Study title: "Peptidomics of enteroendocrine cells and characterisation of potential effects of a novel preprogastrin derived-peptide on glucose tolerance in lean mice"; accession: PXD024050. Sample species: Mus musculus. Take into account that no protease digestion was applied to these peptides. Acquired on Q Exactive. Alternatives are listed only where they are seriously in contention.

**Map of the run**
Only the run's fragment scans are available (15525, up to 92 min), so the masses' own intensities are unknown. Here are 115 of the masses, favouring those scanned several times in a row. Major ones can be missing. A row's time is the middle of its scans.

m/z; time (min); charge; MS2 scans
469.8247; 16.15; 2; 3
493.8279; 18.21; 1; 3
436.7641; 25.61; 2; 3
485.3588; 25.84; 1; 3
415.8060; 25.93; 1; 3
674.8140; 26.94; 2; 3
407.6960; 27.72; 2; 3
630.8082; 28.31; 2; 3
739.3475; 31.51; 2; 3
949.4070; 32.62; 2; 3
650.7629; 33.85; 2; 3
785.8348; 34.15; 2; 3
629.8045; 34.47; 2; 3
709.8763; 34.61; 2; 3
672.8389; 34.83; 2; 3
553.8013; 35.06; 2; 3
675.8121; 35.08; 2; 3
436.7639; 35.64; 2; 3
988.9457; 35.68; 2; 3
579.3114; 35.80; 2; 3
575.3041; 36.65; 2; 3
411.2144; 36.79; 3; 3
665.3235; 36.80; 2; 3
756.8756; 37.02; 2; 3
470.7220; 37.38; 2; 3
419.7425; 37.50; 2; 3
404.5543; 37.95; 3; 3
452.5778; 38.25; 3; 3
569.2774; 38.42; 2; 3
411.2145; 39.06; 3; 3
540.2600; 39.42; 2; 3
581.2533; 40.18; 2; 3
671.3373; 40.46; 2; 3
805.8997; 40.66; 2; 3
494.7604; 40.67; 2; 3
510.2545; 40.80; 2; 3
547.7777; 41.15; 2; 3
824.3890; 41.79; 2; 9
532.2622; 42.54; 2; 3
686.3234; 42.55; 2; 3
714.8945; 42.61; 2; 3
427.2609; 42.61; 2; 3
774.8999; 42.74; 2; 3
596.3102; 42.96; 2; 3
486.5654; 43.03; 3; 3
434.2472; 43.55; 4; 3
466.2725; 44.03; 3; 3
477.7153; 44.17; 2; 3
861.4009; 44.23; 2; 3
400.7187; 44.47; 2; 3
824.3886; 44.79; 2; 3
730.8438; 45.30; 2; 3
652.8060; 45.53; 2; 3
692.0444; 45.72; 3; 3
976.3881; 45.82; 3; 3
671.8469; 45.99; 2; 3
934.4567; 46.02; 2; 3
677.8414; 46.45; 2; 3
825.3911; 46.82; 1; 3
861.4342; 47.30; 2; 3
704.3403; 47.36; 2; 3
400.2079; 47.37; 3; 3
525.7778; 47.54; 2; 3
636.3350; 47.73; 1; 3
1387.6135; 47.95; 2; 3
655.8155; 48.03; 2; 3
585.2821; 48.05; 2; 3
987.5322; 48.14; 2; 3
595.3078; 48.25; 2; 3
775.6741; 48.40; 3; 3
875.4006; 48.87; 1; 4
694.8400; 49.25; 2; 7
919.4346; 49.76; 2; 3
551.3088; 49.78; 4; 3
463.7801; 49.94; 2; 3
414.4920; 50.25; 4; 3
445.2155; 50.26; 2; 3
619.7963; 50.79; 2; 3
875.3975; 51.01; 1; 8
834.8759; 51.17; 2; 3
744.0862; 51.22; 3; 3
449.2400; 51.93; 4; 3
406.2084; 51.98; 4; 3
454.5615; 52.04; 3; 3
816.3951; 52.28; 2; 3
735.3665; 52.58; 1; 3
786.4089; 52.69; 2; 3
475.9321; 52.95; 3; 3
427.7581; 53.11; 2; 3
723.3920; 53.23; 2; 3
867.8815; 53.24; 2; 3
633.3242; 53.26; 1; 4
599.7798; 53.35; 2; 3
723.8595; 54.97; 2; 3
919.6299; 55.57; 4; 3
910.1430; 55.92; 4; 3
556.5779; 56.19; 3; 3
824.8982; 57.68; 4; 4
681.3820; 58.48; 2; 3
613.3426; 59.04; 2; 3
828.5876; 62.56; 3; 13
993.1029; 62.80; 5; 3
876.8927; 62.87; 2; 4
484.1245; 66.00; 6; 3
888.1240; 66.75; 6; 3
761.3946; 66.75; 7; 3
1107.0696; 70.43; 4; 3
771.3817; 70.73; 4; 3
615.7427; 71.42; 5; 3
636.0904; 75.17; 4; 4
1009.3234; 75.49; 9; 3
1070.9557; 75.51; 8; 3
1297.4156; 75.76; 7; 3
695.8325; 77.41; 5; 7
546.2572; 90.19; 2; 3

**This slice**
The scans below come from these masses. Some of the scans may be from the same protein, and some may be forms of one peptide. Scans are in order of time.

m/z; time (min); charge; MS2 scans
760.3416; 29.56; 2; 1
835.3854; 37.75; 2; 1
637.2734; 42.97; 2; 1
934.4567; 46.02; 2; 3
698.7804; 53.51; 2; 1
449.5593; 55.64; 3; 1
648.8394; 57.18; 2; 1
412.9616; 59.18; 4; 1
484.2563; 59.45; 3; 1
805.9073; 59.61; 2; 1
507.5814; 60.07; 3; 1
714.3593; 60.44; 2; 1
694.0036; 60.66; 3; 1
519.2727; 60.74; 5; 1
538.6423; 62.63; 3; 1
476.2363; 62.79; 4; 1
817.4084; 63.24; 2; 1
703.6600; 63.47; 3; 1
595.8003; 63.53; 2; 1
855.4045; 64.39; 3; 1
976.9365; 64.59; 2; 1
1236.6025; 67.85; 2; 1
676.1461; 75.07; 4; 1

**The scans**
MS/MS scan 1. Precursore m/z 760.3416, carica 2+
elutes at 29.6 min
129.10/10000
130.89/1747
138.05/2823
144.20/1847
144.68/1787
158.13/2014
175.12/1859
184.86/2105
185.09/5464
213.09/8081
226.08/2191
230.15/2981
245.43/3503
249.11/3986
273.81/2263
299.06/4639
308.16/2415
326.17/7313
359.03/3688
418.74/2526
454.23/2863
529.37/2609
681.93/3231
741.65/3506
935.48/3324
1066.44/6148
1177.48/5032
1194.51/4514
Annotation: none made
Putative peptide: unassigned

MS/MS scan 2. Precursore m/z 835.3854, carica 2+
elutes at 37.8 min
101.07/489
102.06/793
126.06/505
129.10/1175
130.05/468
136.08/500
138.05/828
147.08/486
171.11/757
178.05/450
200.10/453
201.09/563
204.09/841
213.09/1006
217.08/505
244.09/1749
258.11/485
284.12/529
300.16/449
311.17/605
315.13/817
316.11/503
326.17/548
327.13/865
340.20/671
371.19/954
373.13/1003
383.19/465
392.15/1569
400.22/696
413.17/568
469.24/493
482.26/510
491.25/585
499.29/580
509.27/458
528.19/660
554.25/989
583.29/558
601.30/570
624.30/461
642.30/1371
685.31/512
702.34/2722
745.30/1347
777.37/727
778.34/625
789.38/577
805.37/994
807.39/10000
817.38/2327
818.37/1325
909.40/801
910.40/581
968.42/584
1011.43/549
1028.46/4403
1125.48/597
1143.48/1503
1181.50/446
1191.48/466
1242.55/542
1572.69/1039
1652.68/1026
Annotation: 491.25: y4, 702.34: y6 +PN, 817.38: y7 +D, 1028.46: y9 +PN, 1143.48: y10 +D, 1242.55: y11 +V, 171.11: b2 +LG, 300.16: b3 +E, 642.30: b7, 968.42: b10 +PND, 102.06: y1-H2O, 217.08: y2-NH3, 685.31: y6-NH3, 1011.43: y9-NH3, 1125.48: y10-H2O, 509.27: b6-H2O, 624.30: b7-H2O, 244.09: GEG internal, 258.11: EGA internal, 315.13: GEGA internal, 327.13: DPN internal, 340.20: PNK internal, 383.19: AVDP internal, 469.24: PNKE internal, 583.29: PNKEN internal
Putative peptide: LGEGAVDPNDPNKENT (99%)
From: Ras GTPase-activating-like protein IQGAP2 (Iqgap2, Q3UQ44)

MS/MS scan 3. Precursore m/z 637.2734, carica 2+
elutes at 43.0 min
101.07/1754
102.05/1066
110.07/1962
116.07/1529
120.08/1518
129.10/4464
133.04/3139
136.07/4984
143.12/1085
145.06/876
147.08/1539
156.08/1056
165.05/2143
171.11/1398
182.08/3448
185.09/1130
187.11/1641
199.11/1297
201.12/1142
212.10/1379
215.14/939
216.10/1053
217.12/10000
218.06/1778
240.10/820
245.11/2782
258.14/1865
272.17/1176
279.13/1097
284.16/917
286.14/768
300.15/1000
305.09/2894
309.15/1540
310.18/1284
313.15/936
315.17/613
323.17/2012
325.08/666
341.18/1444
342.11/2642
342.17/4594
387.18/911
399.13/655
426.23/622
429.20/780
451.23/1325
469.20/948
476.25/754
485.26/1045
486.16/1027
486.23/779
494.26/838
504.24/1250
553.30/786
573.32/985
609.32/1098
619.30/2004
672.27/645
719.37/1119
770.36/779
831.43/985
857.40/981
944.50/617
Annotation: 182.08: y1 +Y, 342.11: y2 +C(+57.02), 399.13: y3 +G, 486.16: y4 +S, 672.27: y6 +SV, 145.06: b2 +SG, 258.14: b3 +L, 387.18: b4 +E, 770.36: b8-H2O, 857.40: b9-H2O, 101.07: imm(Q), 102.05: imm(E), 133.04: imm(C(cam)), 136.07: imm(Y)
Putative peptide: SGLESQSVSGC(+57.02)Y (99%)
From: Heterogeneous nuclear ribonucleoprotein F (Hnrnpf, Q9Z2X1)

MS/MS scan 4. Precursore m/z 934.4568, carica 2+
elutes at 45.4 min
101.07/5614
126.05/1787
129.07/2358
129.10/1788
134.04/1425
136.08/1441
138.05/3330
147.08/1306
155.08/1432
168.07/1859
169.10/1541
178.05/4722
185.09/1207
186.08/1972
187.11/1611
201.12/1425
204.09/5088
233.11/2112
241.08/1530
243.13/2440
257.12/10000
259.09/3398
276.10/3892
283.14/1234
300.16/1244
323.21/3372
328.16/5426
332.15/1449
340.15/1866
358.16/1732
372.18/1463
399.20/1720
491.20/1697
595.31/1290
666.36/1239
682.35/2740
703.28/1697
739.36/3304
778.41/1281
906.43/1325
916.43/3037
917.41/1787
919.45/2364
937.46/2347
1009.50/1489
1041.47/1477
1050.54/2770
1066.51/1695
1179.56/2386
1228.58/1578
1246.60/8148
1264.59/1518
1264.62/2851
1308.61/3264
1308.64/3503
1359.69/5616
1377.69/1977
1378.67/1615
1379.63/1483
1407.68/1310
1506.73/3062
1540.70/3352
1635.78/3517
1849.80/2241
Annotation: 134.04: y1 +D, 233.11: y2 +V, 491.20: y4 +EE, 129.07: b2 +GA, 257.12: b3 +Q, 328.16: b4 +A, 778.41: b9, 1009.50: b12 +SGS, 1066.51: b13 +G, 1264.62: b15 +PT, 1377.69: b16 +I, 1506.73: b17 +E, 1635.78: b18 +E, 1246.60: b15-H2O, 1359.69: b16-H2O, 101.07: a2, 300.16: a4, 323.21: PPK internal, 340.15: EEV-H2O internal, 358.16: EEV internal, 372.18: IEE internal
Putative peptide: GAQAPPKGASGSGPTIEEVD (99%)
From: Heat shock 70 kDa protein 1B (Hspa1b, P17879)

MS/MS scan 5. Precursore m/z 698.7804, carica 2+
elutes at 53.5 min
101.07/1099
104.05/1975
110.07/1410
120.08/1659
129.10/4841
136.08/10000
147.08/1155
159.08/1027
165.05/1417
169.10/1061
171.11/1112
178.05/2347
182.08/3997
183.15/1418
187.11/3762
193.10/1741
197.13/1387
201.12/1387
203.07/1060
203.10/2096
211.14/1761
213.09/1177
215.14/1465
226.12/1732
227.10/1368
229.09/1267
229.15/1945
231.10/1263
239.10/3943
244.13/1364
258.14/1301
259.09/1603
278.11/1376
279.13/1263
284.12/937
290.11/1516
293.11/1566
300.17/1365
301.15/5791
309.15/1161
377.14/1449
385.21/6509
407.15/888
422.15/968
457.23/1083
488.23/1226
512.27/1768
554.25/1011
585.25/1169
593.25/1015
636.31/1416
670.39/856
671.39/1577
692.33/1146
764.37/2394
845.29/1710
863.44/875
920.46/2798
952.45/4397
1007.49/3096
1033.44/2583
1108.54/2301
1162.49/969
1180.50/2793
Annotation: 182.08: y1 +Y, 239.10: y2 +G, 554.25: y5 +LSD, 278.11: b3 +GGY, 407.15: b4 +E, 593.25: y6-H2O, 136.08: imm(Y)
Putative peptide: GGYEEYSGLSDGY (90%)
From: Heterogeneous nuclear ribonucleoprotein F (Hnrnpf, Q9Z2X1)
Likely co-fragmented peptide: SAMTSGVQSVMGSR/2 at m/z 699.33, with 159.08: b2, 636.31: y6, 764.37: y7, 863.44: y8, 920.46: y9, 1007.49: y10, 1108.54: y11

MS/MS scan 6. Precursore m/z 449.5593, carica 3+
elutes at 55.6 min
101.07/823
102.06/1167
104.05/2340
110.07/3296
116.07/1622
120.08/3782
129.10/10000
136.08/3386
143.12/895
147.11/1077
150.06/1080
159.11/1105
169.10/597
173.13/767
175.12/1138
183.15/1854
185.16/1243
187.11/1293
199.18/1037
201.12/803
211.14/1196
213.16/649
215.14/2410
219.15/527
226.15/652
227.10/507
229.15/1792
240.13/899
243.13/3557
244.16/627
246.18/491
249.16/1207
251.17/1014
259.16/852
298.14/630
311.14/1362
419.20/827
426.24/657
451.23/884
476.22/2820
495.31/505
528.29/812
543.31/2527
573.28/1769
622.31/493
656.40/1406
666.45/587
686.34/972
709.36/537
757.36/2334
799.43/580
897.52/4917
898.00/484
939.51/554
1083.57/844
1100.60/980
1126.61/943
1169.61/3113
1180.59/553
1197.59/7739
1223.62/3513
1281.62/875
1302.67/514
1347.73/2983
Annotation: 150.06: y1 +M, 419.20: b3 +FRD, 476.22: b4 +G, 573.28: b5 +P, 939.51: b8 +PLR, 1083.57: b10 +GS, 1197.59: b11 +N, 757.36: y7-NH3, 1180.59: b11-NH3, 1169.61: a11, 104.05: imm(M), 120.08: imm(F)
Putative peptide: FRDGPPLRGSNM (99%)
From: Eukaryotic translation initiation factor 4H (Eif4h, Q9WUK2)

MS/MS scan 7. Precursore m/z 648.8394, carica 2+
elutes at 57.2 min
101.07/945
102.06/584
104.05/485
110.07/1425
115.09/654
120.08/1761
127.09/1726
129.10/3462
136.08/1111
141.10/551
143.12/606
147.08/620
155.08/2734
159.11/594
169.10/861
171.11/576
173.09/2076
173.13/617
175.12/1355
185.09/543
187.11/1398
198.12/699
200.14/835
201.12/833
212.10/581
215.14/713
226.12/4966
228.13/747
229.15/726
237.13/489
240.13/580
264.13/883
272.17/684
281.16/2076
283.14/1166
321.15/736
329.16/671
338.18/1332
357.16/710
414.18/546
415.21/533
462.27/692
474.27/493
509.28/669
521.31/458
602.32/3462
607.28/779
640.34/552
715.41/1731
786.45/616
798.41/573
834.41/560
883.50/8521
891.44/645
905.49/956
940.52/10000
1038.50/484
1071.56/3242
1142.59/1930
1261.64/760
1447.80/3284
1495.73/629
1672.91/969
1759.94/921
Annotation: 175.12: y1 +R, 474.27: y4 +GIE, 602.32: y6 +GA, 715.41: y7 +L, 786.45: y8 +A, 883.50: y9 +P, 940.52: y10 +G, 1071.56: y11 +M, 1142.59: y12 +A, 155.08: b2 +GP, 226.12: b3 +A, 357.16: b4 +M, 414.18: b5 +G, 127.09: a2, 198.12: a3, 329.16: a4, 141.10: PA-CO internal, 143.12: LG-CO internal, 169.10: PA internal, 171.11: LG internal, 102.06: imm(E), 104.05: imm(M)
Putative peptide: GPAMGPALGAGIER (99%)
From: Heterogeneous nuclear ribonucleoprotein M (Hnrnpm, Q9D0E1)

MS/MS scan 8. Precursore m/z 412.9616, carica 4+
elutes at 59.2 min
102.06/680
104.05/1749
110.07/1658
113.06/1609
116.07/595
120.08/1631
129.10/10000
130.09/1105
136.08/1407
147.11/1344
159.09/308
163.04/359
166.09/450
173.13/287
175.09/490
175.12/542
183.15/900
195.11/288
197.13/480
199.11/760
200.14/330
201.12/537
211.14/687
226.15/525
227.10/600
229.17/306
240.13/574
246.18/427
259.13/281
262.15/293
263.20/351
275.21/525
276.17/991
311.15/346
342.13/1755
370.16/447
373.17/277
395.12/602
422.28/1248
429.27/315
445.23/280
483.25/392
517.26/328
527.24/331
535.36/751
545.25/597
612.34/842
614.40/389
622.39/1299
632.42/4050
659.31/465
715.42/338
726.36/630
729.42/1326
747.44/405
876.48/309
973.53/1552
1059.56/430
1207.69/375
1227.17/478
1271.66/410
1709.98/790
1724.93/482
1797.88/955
Annotation: 147.11: y1 +K, 275.21: y2 +K, 422.28: y3 +F, 535.36: y4 +L, 632.42: y5 +P, 747.44: y6 +D, 876.48: y7 +E, 973.53: y8 +P, 129.10: y1-H2O, 130.09: y1-NH3, 175.09: a2, 342.13: PED internal, 373.17: KED internal, 102.06: imm(E), 104.05: imm(M), 120.08: imm(F)
Putative peptide: MAKEDTPEDPLFKK (99%)
From: Dehydrogenase/reductase SDR family member 1 (Dhrs1, Q99L04)

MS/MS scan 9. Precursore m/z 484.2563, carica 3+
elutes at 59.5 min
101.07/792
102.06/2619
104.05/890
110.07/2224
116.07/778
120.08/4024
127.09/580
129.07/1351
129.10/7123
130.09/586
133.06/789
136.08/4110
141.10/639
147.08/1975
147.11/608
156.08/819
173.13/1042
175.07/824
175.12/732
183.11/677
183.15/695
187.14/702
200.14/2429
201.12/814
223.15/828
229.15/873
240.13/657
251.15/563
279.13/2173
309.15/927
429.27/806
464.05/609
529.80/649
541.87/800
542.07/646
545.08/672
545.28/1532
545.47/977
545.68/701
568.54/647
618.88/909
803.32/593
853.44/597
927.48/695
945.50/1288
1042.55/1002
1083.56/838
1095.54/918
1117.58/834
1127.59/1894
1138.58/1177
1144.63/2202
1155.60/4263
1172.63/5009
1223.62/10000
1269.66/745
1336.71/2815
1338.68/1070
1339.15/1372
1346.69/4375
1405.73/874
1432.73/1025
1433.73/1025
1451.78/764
Annotation: 279.13: y2 +PY, 1095.54: y9, 1223.62: y10 +K, 1336.71: y11 +I, 1172.63: b10, 1155.60: b10-NH3, 200.14: a2, 1144.63: a10, 102.06: imm(E), 120.08: imm(F), 136.08: imm(Y)
Putative peptide: NIKRGGNRFEPY (90%)
From: Heterogeneous nuclear ribonucleoprotein M (Hnrnpm, Q9D0E1)

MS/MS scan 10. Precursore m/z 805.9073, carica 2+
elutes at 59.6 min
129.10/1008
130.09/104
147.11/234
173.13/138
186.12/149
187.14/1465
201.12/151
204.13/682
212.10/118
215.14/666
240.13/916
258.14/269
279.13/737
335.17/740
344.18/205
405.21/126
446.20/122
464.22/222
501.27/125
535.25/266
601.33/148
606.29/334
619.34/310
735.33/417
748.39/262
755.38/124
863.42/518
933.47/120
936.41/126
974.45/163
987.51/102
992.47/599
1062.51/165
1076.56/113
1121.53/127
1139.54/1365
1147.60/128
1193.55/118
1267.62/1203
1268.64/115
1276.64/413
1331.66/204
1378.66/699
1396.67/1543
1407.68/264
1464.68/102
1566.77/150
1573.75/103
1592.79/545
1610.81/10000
Annotation: 147.11: y1 +K, 204.13: y2 +G, 335.17: y3 +M, 464.22: y4 +E, 535.25: y5 +A, 606.29: y6 +A, 735.33: y7 +E, 863.42: y8 +K, 992.47: y9 +E, 1139.54: y10 +F, 1267.62: y11 +K, 1396.67: y12 +E, 755.38: y13++ +I, 215.14: b2 +TI, 344.18: b3 +E, 619.34: b5 +KF, 748.39: b6 +E, 1076.56: b9 +KEA, 1147.60: b10 +A, 1276.64: b11 +E, 1407.68: b12 +M, 1464.68: b13 +G, 129.10: y1-H2O, 130.09: y1-NH3, 186.12: y2-H2O, 446.20: y4-H2O, 974.45: y9-H2O, 1121.53: y10-H2O, 1378.66: y12-H2O, 601.33: b5-H2O, 987.51: b8-H2O, 187.14: a2, 1610.81: prec, 240.13: EK-H2O internal, 258.14: EK internal, 405.21: EKF internal
Putative peptide: TIEKFEKEAAEMGK (99%)
From: Elongation factor 1-alpha 1 (Eef1a1, P10126) (or a close relative)

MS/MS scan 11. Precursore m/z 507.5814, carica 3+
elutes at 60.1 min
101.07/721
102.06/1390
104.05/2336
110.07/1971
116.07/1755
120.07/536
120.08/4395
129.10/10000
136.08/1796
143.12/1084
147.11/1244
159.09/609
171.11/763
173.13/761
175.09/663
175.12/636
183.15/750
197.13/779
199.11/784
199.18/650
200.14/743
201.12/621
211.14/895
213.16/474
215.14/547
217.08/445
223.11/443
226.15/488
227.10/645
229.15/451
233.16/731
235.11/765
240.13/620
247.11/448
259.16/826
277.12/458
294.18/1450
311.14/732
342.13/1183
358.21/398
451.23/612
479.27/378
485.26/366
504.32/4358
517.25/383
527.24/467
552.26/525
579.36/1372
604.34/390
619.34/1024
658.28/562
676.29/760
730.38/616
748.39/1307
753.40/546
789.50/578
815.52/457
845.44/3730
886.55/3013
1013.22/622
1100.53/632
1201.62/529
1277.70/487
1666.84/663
Relative to scan 8, this peptide measures about 128.09 Da lighter. Shared peaks include scan 8's y1. Moved by the same mass: that scan's y3 to 294.18 (y2 here), y5 to 504.32 (y4 here), y6 to 619.34 (y5 here), y7 to 748.39 (y6 here), y8 to 845.44 (y7 here).
Annotation: 147.11: y1 +K, 294.18: y2 +F, 504.32: y4 +PL, 619.34: y5 +D, 748.39: y6 +E, 845.44: y7 +P, 676.29: b6, 129.10: y1-H2O, 730.38: y6-H2O, 658.28: b6-H2O, 175.09: a2, 342.13: PED internal, 358.21: PLF internal, 552.26: PEDPL internal, 102.06: imm(E), 104.05: imm(M), 120.08: imm(F)
Putative peptide: MAKEDTPEDPLFK (99%)
From: Dehydrogenase/reductase SDR family member 1 (Dhrs1, Q99L04)

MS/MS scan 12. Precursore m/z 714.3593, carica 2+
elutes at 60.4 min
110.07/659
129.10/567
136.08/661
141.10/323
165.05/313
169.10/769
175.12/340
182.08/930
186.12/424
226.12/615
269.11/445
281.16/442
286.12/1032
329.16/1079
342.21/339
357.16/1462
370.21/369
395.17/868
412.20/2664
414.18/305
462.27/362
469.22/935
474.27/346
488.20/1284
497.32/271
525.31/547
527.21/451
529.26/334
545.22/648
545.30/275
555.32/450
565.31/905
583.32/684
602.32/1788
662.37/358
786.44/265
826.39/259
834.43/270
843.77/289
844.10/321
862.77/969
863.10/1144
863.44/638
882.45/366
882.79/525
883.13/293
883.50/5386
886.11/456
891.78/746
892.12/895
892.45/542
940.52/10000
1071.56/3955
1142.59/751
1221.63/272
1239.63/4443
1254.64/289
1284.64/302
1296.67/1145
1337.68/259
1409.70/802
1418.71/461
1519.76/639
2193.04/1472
Compared with scan 7, this peptide measures about 131.04 Da heavier. Shared peaks include that scan's y1, y4, y6, y8, y9, y10, y11 and y12. Moved by the same mass: scan 7's b2 to 286.12 (b3 here), b3 to 357.16 (b4 here), b4 to 488.20 (b5 here), b5 to 545.22 (b6 here).
Annotation: 175.12: y1 +R, 474.27: y4 +GIE, 545.30: y5 +A, 602.32: y6 +G, 786.44: y8 +AL, 883.50: y9 +P, 940.52: y10 +G, 1071.56: y11 +M, 1142.59: y12 +A, 1296.67: y14 +GP, 286.12: b3 +MGP, 357.16: b4 +A, 488.20: b5 +M, 545.22: b6 +G, 826.39: b9 +PAL, 1221.63: y13-H2O, 527.21: b6-H2O, 329.16: a4, 141.10: PA-CO internal, 169.10: PA internal, 226.12: GPA internal
Putative peptide: MGPAMGPALGAGIER (99%)
From: Heterogeneous nuclear ribonucleoprotein M (Hnrnpm, Q9D0E1)

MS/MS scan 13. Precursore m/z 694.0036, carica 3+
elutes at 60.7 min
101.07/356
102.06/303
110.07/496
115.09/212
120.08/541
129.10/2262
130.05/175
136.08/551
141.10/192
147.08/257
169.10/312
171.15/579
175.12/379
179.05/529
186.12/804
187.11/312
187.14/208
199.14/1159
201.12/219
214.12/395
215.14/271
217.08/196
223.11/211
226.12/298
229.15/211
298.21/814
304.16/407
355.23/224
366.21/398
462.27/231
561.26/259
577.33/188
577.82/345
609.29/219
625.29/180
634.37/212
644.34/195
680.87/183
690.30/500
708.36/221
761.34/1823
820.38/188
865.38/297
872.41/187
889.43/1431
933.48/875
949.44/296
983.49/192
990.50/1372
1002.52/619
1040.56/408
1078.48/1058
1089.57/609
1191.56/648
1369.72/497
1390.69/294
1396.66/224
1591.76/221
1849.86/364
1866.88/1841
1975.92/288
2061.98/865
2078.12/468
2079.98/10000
Annotation: 175.12: y1 +R, 304.16: y2 +E, 561.26: y4 +QE, 690.30: y5 +E, 761.34: y6 +A, 889.43: y7 +K, 1002.52: y8 +I, 1866.88: y15, 214.12: b2 +NV, 820.38: b7, 949.44: b8 +E, 1078.48: b9 +E, 1191.56: b10 +I, 1390.69: b12 +KA, 872.41: y7-NH3, 1849.86: y15-NH3, 186.12: a2, 2079.98: prec, 101.07: imm(Q), 102.06: imm(E), 120.08: imm(F)
Putative peptide: NVSSRFEEEIKAEQEER (99%)
From: EF-hand domain-containing protein D2 (Efhd2, Q9D8Y0)

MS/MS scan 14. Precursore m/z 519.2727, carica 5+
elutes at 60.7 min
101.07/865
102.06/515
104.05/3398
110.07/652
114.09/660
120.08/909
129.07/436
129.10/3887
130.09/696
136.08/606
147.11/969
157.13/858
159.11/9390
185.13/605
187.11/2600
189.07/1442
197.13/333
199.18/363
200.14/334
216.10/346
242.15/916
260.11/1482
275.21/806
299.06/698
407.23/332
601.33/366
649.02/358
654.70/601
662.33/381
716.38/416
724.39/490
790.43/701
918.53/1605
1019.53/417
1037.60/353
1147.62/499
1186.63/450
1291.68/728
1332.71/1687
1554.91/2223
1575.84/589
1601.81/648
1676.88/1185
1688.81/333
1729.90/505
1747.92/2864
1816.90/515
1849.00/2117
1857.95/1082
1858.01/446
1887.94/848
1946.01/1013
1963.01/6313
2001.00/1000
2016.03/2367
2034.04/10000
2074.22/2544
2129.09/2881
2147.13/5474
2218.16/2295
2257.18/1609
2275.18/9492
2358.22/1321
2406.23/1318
Annotation: 147.11: y1 +K, 275.21: y2 +K, 662.33: y5 +EEE, 790.43: y6 +K, 918.53: y7 +K, 1332.71: y11, 1575.84: y13 +KD, 1676.88: y14 +T, 1747.92: y15 +A, 1963.01: y17 +SQ, 2034.04: y18 +A, 2147.13: y19 +L, 716.38: y19+++, 2218.16: y20 +A, 2275.18: y21 +G, 2406.23: y22 +M, 187.11: b2 +SV, 129.10: y1-H2O, 130.09: y1-NH3, 1729.90: y15-H2O, 1857.95: y16-H2O, 2016.03: y18-H2O, 2257.18: y21-H2O, 159.11: a2, 129.07: GA internal, 157.13: AL-CO internal, 185.13: AL internal, 189.07: MG internal, 216.10: SQ internal, 242.15: GAL internal, 260.11: MGA internal, 101.07: imm(Q), 102.06: imm(E), 104.05: imm(M)
Putative peptide: SVMGALASQATKDGKNDKKEEEKK (99%)
From: 26S proteasome non-ATPase regulatory subunit 4 (Psmd4, O35226)

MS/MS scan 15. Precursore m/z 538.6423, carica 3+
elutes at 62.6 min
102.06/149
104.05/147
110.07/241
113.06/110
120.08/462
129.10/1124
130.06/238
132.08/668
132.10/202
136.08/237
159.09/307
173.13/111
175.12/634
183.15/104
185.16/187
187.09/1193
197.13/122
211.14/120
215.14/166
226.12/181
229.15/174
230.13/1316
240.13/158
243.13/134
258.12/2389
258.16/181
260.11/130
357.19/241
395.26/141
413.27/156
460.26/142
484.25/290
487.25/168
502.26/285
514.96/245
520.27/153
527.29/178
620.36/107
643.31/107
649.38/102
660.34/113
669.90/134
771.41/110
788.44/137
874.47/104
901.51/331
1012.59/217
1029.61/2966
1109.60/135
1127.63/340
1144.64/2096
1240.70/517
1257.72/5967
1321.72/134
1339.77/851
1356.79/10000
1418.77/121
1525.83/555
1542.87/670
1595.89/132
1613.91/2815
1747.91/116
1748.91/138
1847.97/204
Annotation: 175.12: y1 +R, 460.26: y3 +RE, 660.34: y5 +AE, 788.44: y6 +K, 901.51: y7 +L, 1029.61: y8 +K, 1144.64: y9 +D, 1257.72: y10 +L, 1356.79: y11 +V, 1542.87: y12 +W, 514.96: y12+++, 258.12: b2 +AW, 357.19: b3 +V, 643.31: y5-NH3, 771.41: y6-NH3, 1012.59: y8-NH3, 1240.70: y10-NH3, 620.36: y10-H2O++, 1339.77: y11-NH3, 669.90: y11-H2O++, 1525.83: y12-NH3, 230.13: a2, 1613.91: prec, 102.06: imm(E), 159.09: imm(W)
Putative peptide: AWVLDKLKAERER (99%)
From: Elongation factor 1-alpha 1 (Eef1a1, P10126) (or a close relative)

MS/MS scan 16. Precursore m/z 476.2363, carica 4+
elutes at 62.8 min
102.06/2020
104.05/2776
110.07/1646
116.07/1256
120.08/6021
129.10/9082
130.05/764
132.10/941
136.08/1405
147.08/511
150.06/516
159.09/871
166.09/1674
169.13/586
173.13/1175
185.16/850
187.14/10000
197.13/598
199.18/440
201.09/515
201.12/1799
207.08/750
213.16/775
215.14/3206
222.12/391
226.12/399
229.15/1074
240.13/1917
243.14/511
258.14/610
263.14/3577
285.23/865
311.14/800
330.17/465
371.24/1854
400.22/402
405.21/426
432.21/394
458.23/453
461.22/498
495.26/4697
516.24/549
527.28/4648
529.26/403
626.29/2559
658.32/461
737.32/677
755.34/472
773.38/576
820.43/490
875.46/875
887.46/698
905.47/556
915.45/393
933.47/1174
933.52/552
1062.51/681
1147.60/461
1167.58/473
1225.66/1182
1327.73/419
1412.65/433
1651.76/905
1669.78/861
Against scan 10, this peptide measures about 291.12 Da heavier. Recurring here: that scan's b2 and b10. Moved by the same mass: that scan's y2 to 495.26 (y5 here), y3 to 626.29 (y6 here), y4 to 755.34 (y7 here).
Annotation: 166.09: y1 +F, 495.26: y5, 626.29: y6 +M, 755.34: y7 +E, 215.14: b2 +TI, 1147.60: b10, 737.32: y7-H2O, 1412.65: y13-H2O, 1669.78: y15-H2O, 197.13: b2-H2O, 187.14: a2, 330.17: GKGS internal, 400.22: KEAA internal, 405.21: EKF internal, 458.23: EKEA internal, 102.06: imm(E), 104.05: imm(M), 120.08: imm(F)
Putative peptide: TIEKFEKEAAEMGKGSF (90%)
From: Elongation factor 1-alpha 1 (Eef1a1, P10126) (or a close relative)

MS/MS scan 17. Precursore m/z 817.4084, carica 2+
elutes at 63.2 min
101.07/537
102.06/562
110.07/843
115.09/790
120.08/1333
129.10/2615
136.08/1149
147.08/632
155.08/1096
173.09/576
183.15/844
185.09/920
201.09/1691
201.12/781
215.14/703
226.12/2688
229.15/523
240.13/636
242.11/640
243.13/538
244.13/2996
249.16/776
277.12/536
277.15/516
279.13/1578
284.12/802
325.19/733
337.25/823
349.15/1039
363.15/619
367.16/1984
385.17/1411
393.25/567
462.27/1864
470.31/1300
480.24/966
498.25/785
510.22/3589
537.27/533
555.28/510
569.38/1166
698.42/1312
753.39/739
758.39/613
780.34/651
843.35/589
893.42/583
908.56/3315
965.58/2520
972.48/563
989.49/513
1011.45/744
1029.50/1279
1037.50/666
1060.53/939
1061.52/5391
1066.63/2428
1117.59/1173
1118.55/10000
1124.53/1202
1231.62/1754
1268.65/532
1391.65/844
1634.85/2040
Annotation: 780.34: y6, 893.42: y7 +L, 1061.52: y9 +PA, 1118.55: y10 +G, 1231.62: y11 +L, 201.09: b2 +EA, 1268.65: b12, 284.12: b3-H2O, 385.17: b4-H2O, 498.25: b5-H2O, 555.28: b6-H2O, 102.06: a1, 173.09: a2, 226.12: GPA internal, 120.08: imm(F)
Putative peptide: EATTLGPALREEFEA (99%)
From: Ras GTPase-activating-like protein IQGAP2 (Iqgap2, Q3UQ44)

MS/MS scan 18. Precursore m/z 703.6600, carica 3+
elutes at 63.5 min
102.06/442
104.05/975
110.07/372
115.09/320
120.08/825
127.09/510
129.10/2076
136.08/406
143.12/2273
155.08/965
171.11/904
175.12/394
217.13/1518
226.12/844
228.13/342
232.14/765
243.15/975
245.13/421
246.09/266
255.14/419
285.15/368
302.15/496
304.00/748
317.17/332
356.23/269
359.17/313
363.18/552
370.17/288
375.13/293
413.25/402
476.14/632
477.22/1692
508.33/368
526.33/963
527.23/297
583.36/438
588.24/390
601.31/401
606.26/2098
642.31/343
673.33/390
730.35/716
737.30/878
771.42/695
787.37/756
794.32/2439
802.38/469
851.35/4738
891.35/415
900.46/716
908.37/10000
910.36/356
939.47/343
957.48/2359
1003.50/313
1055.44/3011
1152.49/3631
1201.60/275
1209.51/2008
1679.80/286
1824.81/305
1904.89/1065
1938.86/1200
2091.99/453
Annotation: 175.12: y1 +R, 232.14: y2 +G, 363.18: y3 +M, 477.22: y4 +N, 606.26: y5 +E, 737.30: y6 +M, 794.32: y7 +G, 851.35: y8 +G, 908.37: y9 +G, 1055.44: y10 +F, 1152.49: y11 +P, 1209.51: y12 +G, 1824.81: y18, 1938.86: y19 +N, 171.11: b2 +GI, 285.15: b3 +N, 413.25: b4 +K, 526.33: b5 +I, 583.36: b6 +G, 771.42: b8 +GM, 900.46: b9 +E, 957.48: b10 +G, 1201.60: b12 +PF, 891.35: y9-NH3, 508.33: b5-H2O, 939.47: b10-H2O, 143.12: a2, 127.09: GP-CO internal, 155.08: GP internal, 217.13: PF-CO internal, 228.13: IN internal, 243.15: NK internal, 245.13: PF internal, 246.09: NM internal, 302.15: GPF internal, 356.23: INK internal, 359.17: IGGM internal, 375.13: MEN internal, 102.06: imm(E), 104.05: imm(M), 120.08: imm(F)
Putative peptide: GINKIGGMEGPFGGGMENMGR (99%)
From: Heterogeneous nuclear ribonucleoprotein M (Hnrnpm, Q9D0E1)

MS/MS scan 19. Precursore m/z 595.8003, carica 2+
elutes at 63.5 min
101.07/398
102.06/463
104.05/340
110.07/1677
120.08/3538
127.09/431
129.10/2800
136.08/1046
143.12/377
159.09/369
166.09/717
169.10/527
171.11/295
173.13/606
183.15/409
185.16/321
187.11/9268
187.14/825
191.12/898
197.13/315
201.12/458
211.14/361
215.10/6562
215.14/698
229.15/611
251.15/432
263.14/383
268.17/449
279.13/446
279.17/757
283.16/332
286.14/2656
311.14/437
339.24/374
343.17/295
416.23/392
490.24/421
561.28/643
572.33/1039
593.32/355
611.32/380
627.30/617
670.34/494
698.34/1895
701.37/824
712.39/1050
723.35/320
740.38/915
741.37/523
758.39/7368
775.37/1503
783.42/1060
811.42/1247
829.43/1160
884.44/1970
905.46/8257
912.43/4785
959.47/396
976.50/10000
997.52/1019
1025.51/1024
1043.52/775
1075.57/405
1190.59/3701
Annotation: 166.09: y1 +F, 279.17: y2 +L, 416.23: y3 +H, 572.33: y4 +R, 701.37: y5 +E, 758.39: y6 +G, 905.46: y7 +F, 976.50: y8 +A, 1075.57: y9 +V, 215.10: b2 +DV, 286.14: b3 +A, 775.37: b7, 912.43: b8 +H, 1025.51: b9 +L, 740.38: y6-H2O, 741.37: y6-NH3, 959.47: y8-NH3, 187.11: a2, 884.44: a8, 997.52: a9, 1190.59: prec, 143.12: VA-CO internal, 171.11: VA internal, 251.15: HL internal, 343.17: GER internal, 490.24: FGER internal, 102.06: imm(E), 110.07: imm(H), 120.08: imm(F)
Putative peptide: DVAFGERHLF (99%)
From: Collagen alpha-1(VI) chain (Col6a1, Q04857)

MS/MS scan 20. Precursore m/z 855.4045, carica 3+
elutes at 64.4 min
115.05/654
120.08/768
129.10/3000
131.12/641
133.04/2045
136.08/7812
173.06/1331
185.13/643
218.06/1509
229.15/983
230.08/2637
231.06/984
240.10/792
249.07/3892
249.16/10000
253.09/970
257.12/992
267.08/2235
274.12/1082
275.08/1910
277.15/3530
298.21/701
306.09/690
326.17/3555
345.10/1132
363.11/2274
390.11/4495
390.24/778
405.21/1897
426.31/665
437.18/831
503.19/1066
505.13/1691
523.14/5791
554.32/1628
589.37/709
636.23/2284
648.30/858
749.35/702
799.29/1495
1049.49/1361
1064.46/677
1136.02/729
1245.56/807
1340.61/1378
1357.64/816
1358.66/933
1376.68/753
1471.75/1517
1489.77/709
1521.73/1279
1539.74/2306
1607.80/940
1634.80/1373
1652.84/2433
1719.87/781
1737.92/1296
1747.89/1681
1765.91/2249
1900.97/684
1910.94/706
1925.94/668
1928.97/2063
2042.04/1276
Annotation: 249.07: y2 +DD, 306.09: y3 +G, 363.11: y4 +G, 523.14: y5 +C(+57.02), 636.23: y6 +L, 799.29: y7 +Y, 277.15: b2 +YI, 405.21: b3 +Q, 648.30: b5 +QD, 749.35: b6 +T, 1049.49: b9 +KGD, 1340.61: b11 +YQ, 1539.74: b13 +KA, 1652.84: b14 +L, 1765.91: b15 +L, 1928.97: b16 +Y, 2042.04: b17 +L, 231.06: y2-H2O, 345.10: y4-H2O, 505.13: y5-H2O, 1521.73: b13-H2O, 1634.80: b14-H2O, 1747.89: b15-H2O, 1910.94: b16-H2O, 249.16: a2, 1737.92: a15, 1900.97: a16, 115.05: GG internal, 173.06: GD internal, 185.13: AL internal, 218.06: C(+57.02)G internal, 230.08: GGD internal, 257.12: QQ internal, 275.08: C(+57.02)GG internal, 298.21: ALL internal, 390.11: C(+57.02)GGD internal, 390.24: LLY internal, 426.31: KALL internal, 437.18: YLC(+57.02) internal, 133.04: imm(C(cam)), 136.08: imm(Y)
Putative peptide: YIQQDTKGDYQKALLYLC(+57.02)GGDD (99%)
From: Annexin A2 (Anxa2, P07356)

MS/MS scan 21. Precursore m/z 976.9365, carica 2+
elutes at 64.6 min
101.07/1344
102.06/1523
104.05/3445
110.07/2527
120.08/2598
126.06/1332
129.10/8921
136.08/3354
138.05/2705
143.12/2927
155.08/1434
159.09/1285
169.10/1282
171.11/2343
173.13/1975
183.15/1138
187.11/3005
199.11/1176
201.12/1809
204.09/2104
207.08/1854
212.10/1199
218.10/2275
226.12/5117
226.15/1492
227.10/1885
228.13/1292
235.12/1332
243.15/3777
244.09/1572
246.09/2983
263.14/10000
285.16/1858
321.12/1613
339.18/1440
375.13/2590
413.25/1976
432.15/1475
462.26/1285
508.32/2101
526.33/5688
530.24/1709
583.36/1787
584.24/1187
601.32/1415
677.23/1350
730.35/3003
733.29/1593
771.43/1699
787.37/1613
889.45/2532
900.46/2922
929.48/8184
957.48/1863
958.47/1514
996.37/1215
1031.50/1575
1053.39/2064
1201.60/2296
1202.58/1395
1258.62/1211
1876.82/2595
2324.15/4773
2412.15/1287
Compared with scan 18, this peptide measures about 156.10 Da lighter. The peaks in common include scan 18's b2, b3, b4, b5, b6, b9, b10 and b12. Moved by the same mass: scan 18's y3 to 207.08 (y2 here), y4 to 321.12 (y3 here).
Annotation: 207.08: y2 +MG, 321.12: y3 +N, 171.11: b2 +GI, 285.16: b3 +N, 413.25: b4 +K, 526.33: b5 +I, 583.36: b6 +G, 900.46: b9 +GME, 957.48: b10 +G, 1201.60: b12 +PF, 1258.62: b13 +G, 432.15: y4-H2O, 677.23: y7-H2O, 508.32: b5-H2O, 143.12: a2, 929.48: a10, 228.13: IGG internal, 246.09: GGM internal, 375.13: MEN internal, 102.06: imm(E), 104.05: imm(M), 120.08: imm(F)
Putative peptide: GINKIGGMEGPFGGGMENMG (99%)
From: Heterogeneous nuclear ribonucleoprotein M (Hnrnpm, Q9D0E1)

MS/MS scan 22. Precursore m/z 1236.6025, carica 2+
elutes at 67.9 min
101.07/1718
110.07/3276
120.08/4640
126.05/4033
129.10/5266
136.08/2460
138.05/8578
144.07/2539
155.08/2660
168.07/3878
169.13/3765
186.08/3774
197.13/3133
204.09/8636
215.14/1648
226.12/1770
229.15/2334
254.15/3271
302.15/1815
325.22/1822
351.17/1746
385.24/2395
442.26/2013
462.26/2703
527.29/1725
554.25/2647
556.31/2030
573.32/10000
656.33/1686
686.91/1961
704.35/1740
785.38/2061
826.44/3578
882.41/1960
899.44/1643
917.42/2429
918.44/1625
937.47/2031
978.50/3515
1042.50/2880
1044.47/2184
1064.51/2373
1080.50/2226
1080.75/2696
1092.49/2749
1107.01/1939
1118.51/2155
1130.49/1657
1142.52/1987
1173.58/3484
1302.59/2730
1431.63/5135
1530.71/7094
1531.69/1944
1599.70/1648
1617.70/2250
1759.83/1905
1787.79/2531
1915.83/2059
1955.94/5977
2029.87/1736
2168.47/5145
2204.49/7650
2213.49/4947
Annotation: 385.24: y4, 442.26: y5 +G, 556.31: y6 +N, 1759.83: y17, 527.29: b4, 656.33: b5 +E, 826.44: b7 +GL, 1042.50: b9 +SE, 1302.59: b11 +ME, 1431.63: b12 +E, 1530.71: b13 +V, 1044.47: b19++, 1142.52: b21++ +PV, 101.07: imm(Q)
Putative peptide: RELQEGLSEMEEVSGLENGPVVA (99%)
From: Transmembrane protein 253 (Tmem253, Q3UNB8)

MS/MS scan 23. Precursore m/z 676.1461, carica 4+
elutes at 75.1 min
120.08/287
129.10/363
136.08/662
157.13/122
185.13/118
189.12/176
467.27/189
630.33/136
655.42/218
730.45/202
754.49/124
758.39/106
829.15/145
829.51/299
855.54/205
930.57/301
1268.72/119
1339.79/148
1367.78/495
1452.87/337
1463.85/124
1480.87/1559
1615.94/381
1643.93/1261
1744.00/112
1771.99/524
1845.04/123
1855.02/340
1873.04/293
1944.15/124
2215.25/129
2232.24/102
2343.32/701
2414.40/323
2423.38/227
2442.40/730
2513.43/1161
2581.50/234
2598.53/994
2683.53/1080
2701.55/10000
Annotation: 189.12: y2 +LG, 730.45: y7, 930.57: y9 +TV, 1944.15: y18, 467.27: b4, 630.33: b5 +Y, 758.39: b6 +Q, 1268.72: b11, 1367.78: b12 +V, 1480.87: b13 +L, 1643.93: b14 +Y, 1771.99: b15 +Q, 1873.04: b16 +T, 2215.25: b19 +VSR, 2343.32: b20 +K, 2442.40: b21 +V, 2513.43: b22 +A, 120.08: b2-NH3++, 1463.85: b13-NH3, 1855.02: b16-H2O, 1339.79: a12, 1452.87: a13, 1615.94: a14, 1744.00: a15, 1845.04: a16, 2414.40: a21, 2701.55: prec, 136.08: imm(Y)
Putative peptide: RVPNYQALLRGVLYQTVSRKVALG (99%)
From: Collagen alpha-1(VI) chain (Col6a1, Q04857)

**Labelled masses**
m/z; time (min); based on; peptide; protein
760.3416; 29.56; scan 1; unknown; -
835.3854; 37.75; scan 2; LGEGAVDPNDPNKENT; Iqgap2
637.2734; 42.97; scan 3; SGLESQSVSGC(+57.02)Y; Hnrnpf
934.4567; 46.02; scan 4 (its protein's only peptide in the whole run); GAQAPPKGASGSGPTIEEVD; Hspa1b (rests on one peptide)
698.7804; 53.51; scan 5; GGYEEYSGLSDGY; Hnrnpf
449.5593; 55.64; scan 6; FRDGPPLRGSNM; Eif4h
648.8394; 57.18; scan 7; GPAMGPALGAGIER; Hnrnpm
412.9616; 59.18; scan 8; MAKEDTPEDPLFKK; Dhrs1
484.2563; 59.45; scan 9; NIKRGGNRFEPY; Hnrnpm
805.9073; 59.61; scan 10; TIEKFEKEAAEMGK; Eef1a1 (or a close relative)
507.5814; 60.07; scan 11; MAKEDTPEDPLFK; Dhrs1
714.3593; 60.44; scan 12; MGPAMGPALGAGIER; Hnrnpm
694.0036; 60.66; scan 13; NVSSRFEEEIKAEQEER; Efhd2
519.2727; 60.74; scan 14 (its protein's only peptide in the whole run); SVMGALASQATKDGKNDKKEEEKK; Psmd4 (rests on one peptide)
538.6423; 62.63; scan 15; AWVLDKLKAERER; Eef1a1 (or a close relative)
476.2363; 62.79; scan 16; TIEKFEKEAAEMGKGSF; Eef1a1 (or a close relative)
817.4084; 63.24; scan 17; EATTLGPALREEFEA; Iqgap2
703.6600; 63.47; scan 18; GINKIGGMEGPFGGGMENMGR; Hnrnpm
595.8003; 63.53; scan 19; DVAFGERHLF; Col6a1
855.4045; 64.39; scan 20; YIQQDTKGDYQKALLYLC(+57.02)GGDD; Anxa2
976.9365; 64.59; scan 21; GINKIGGMEGPFGGGMENMG; Hnrnpm
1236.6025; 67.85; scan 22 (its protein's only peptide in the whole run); RELQEGLSEMEEVSGLENGPVVA; Tmem253 (rests on one peptide)
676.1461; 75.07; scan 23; RVPNYQALLRGVLYQTVSRKVALG; Col6a1

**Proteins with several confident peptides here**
- Scans 2 and 17: 2 peptides of Ras GTPase-activating-like protein IQGAP2 (Iqgap2, Q3UQ44). These scans cover residues 668-682 and 1254-1269 of its 1575 residues.
- Scans 3 and 5: 2 peptides of Heterogeneous nuclear ribonucleoprotein F (Hnrnpf, Q9Z2X1). These scans cover residues 241-253 and 390-401 of its 415 residues.
- Scans 7, 9, 12, 18 and 21: 5 peptides of Heterogeneous nuclear ribonucleoprotein M (Hnrnpm, Q9D0E1). These scans cover residues 52-63, 341-361 and 591-605 of its 729 residues.
- Scans 8 and 11: 2 peptides of Dehydrogenase/reductase SDR family member 1 (Dhrs1, Q99L04). These scans cover residues 205-218 of its 313 residues.
- Scans 10, 15 and 16: 3 peptides of Elongation factor 1-alpha 1 (Eef1a1, P10126). These scans cover residues 38-54 and 57-69 of its 462 residues. Each could also come from a close relative.
- Scans 19 and 23: 2 peptides of Collagen alpha-1(VI) chain (Col6a1, Q04857). These scans cover residues 992-1025 of its 1025 residues.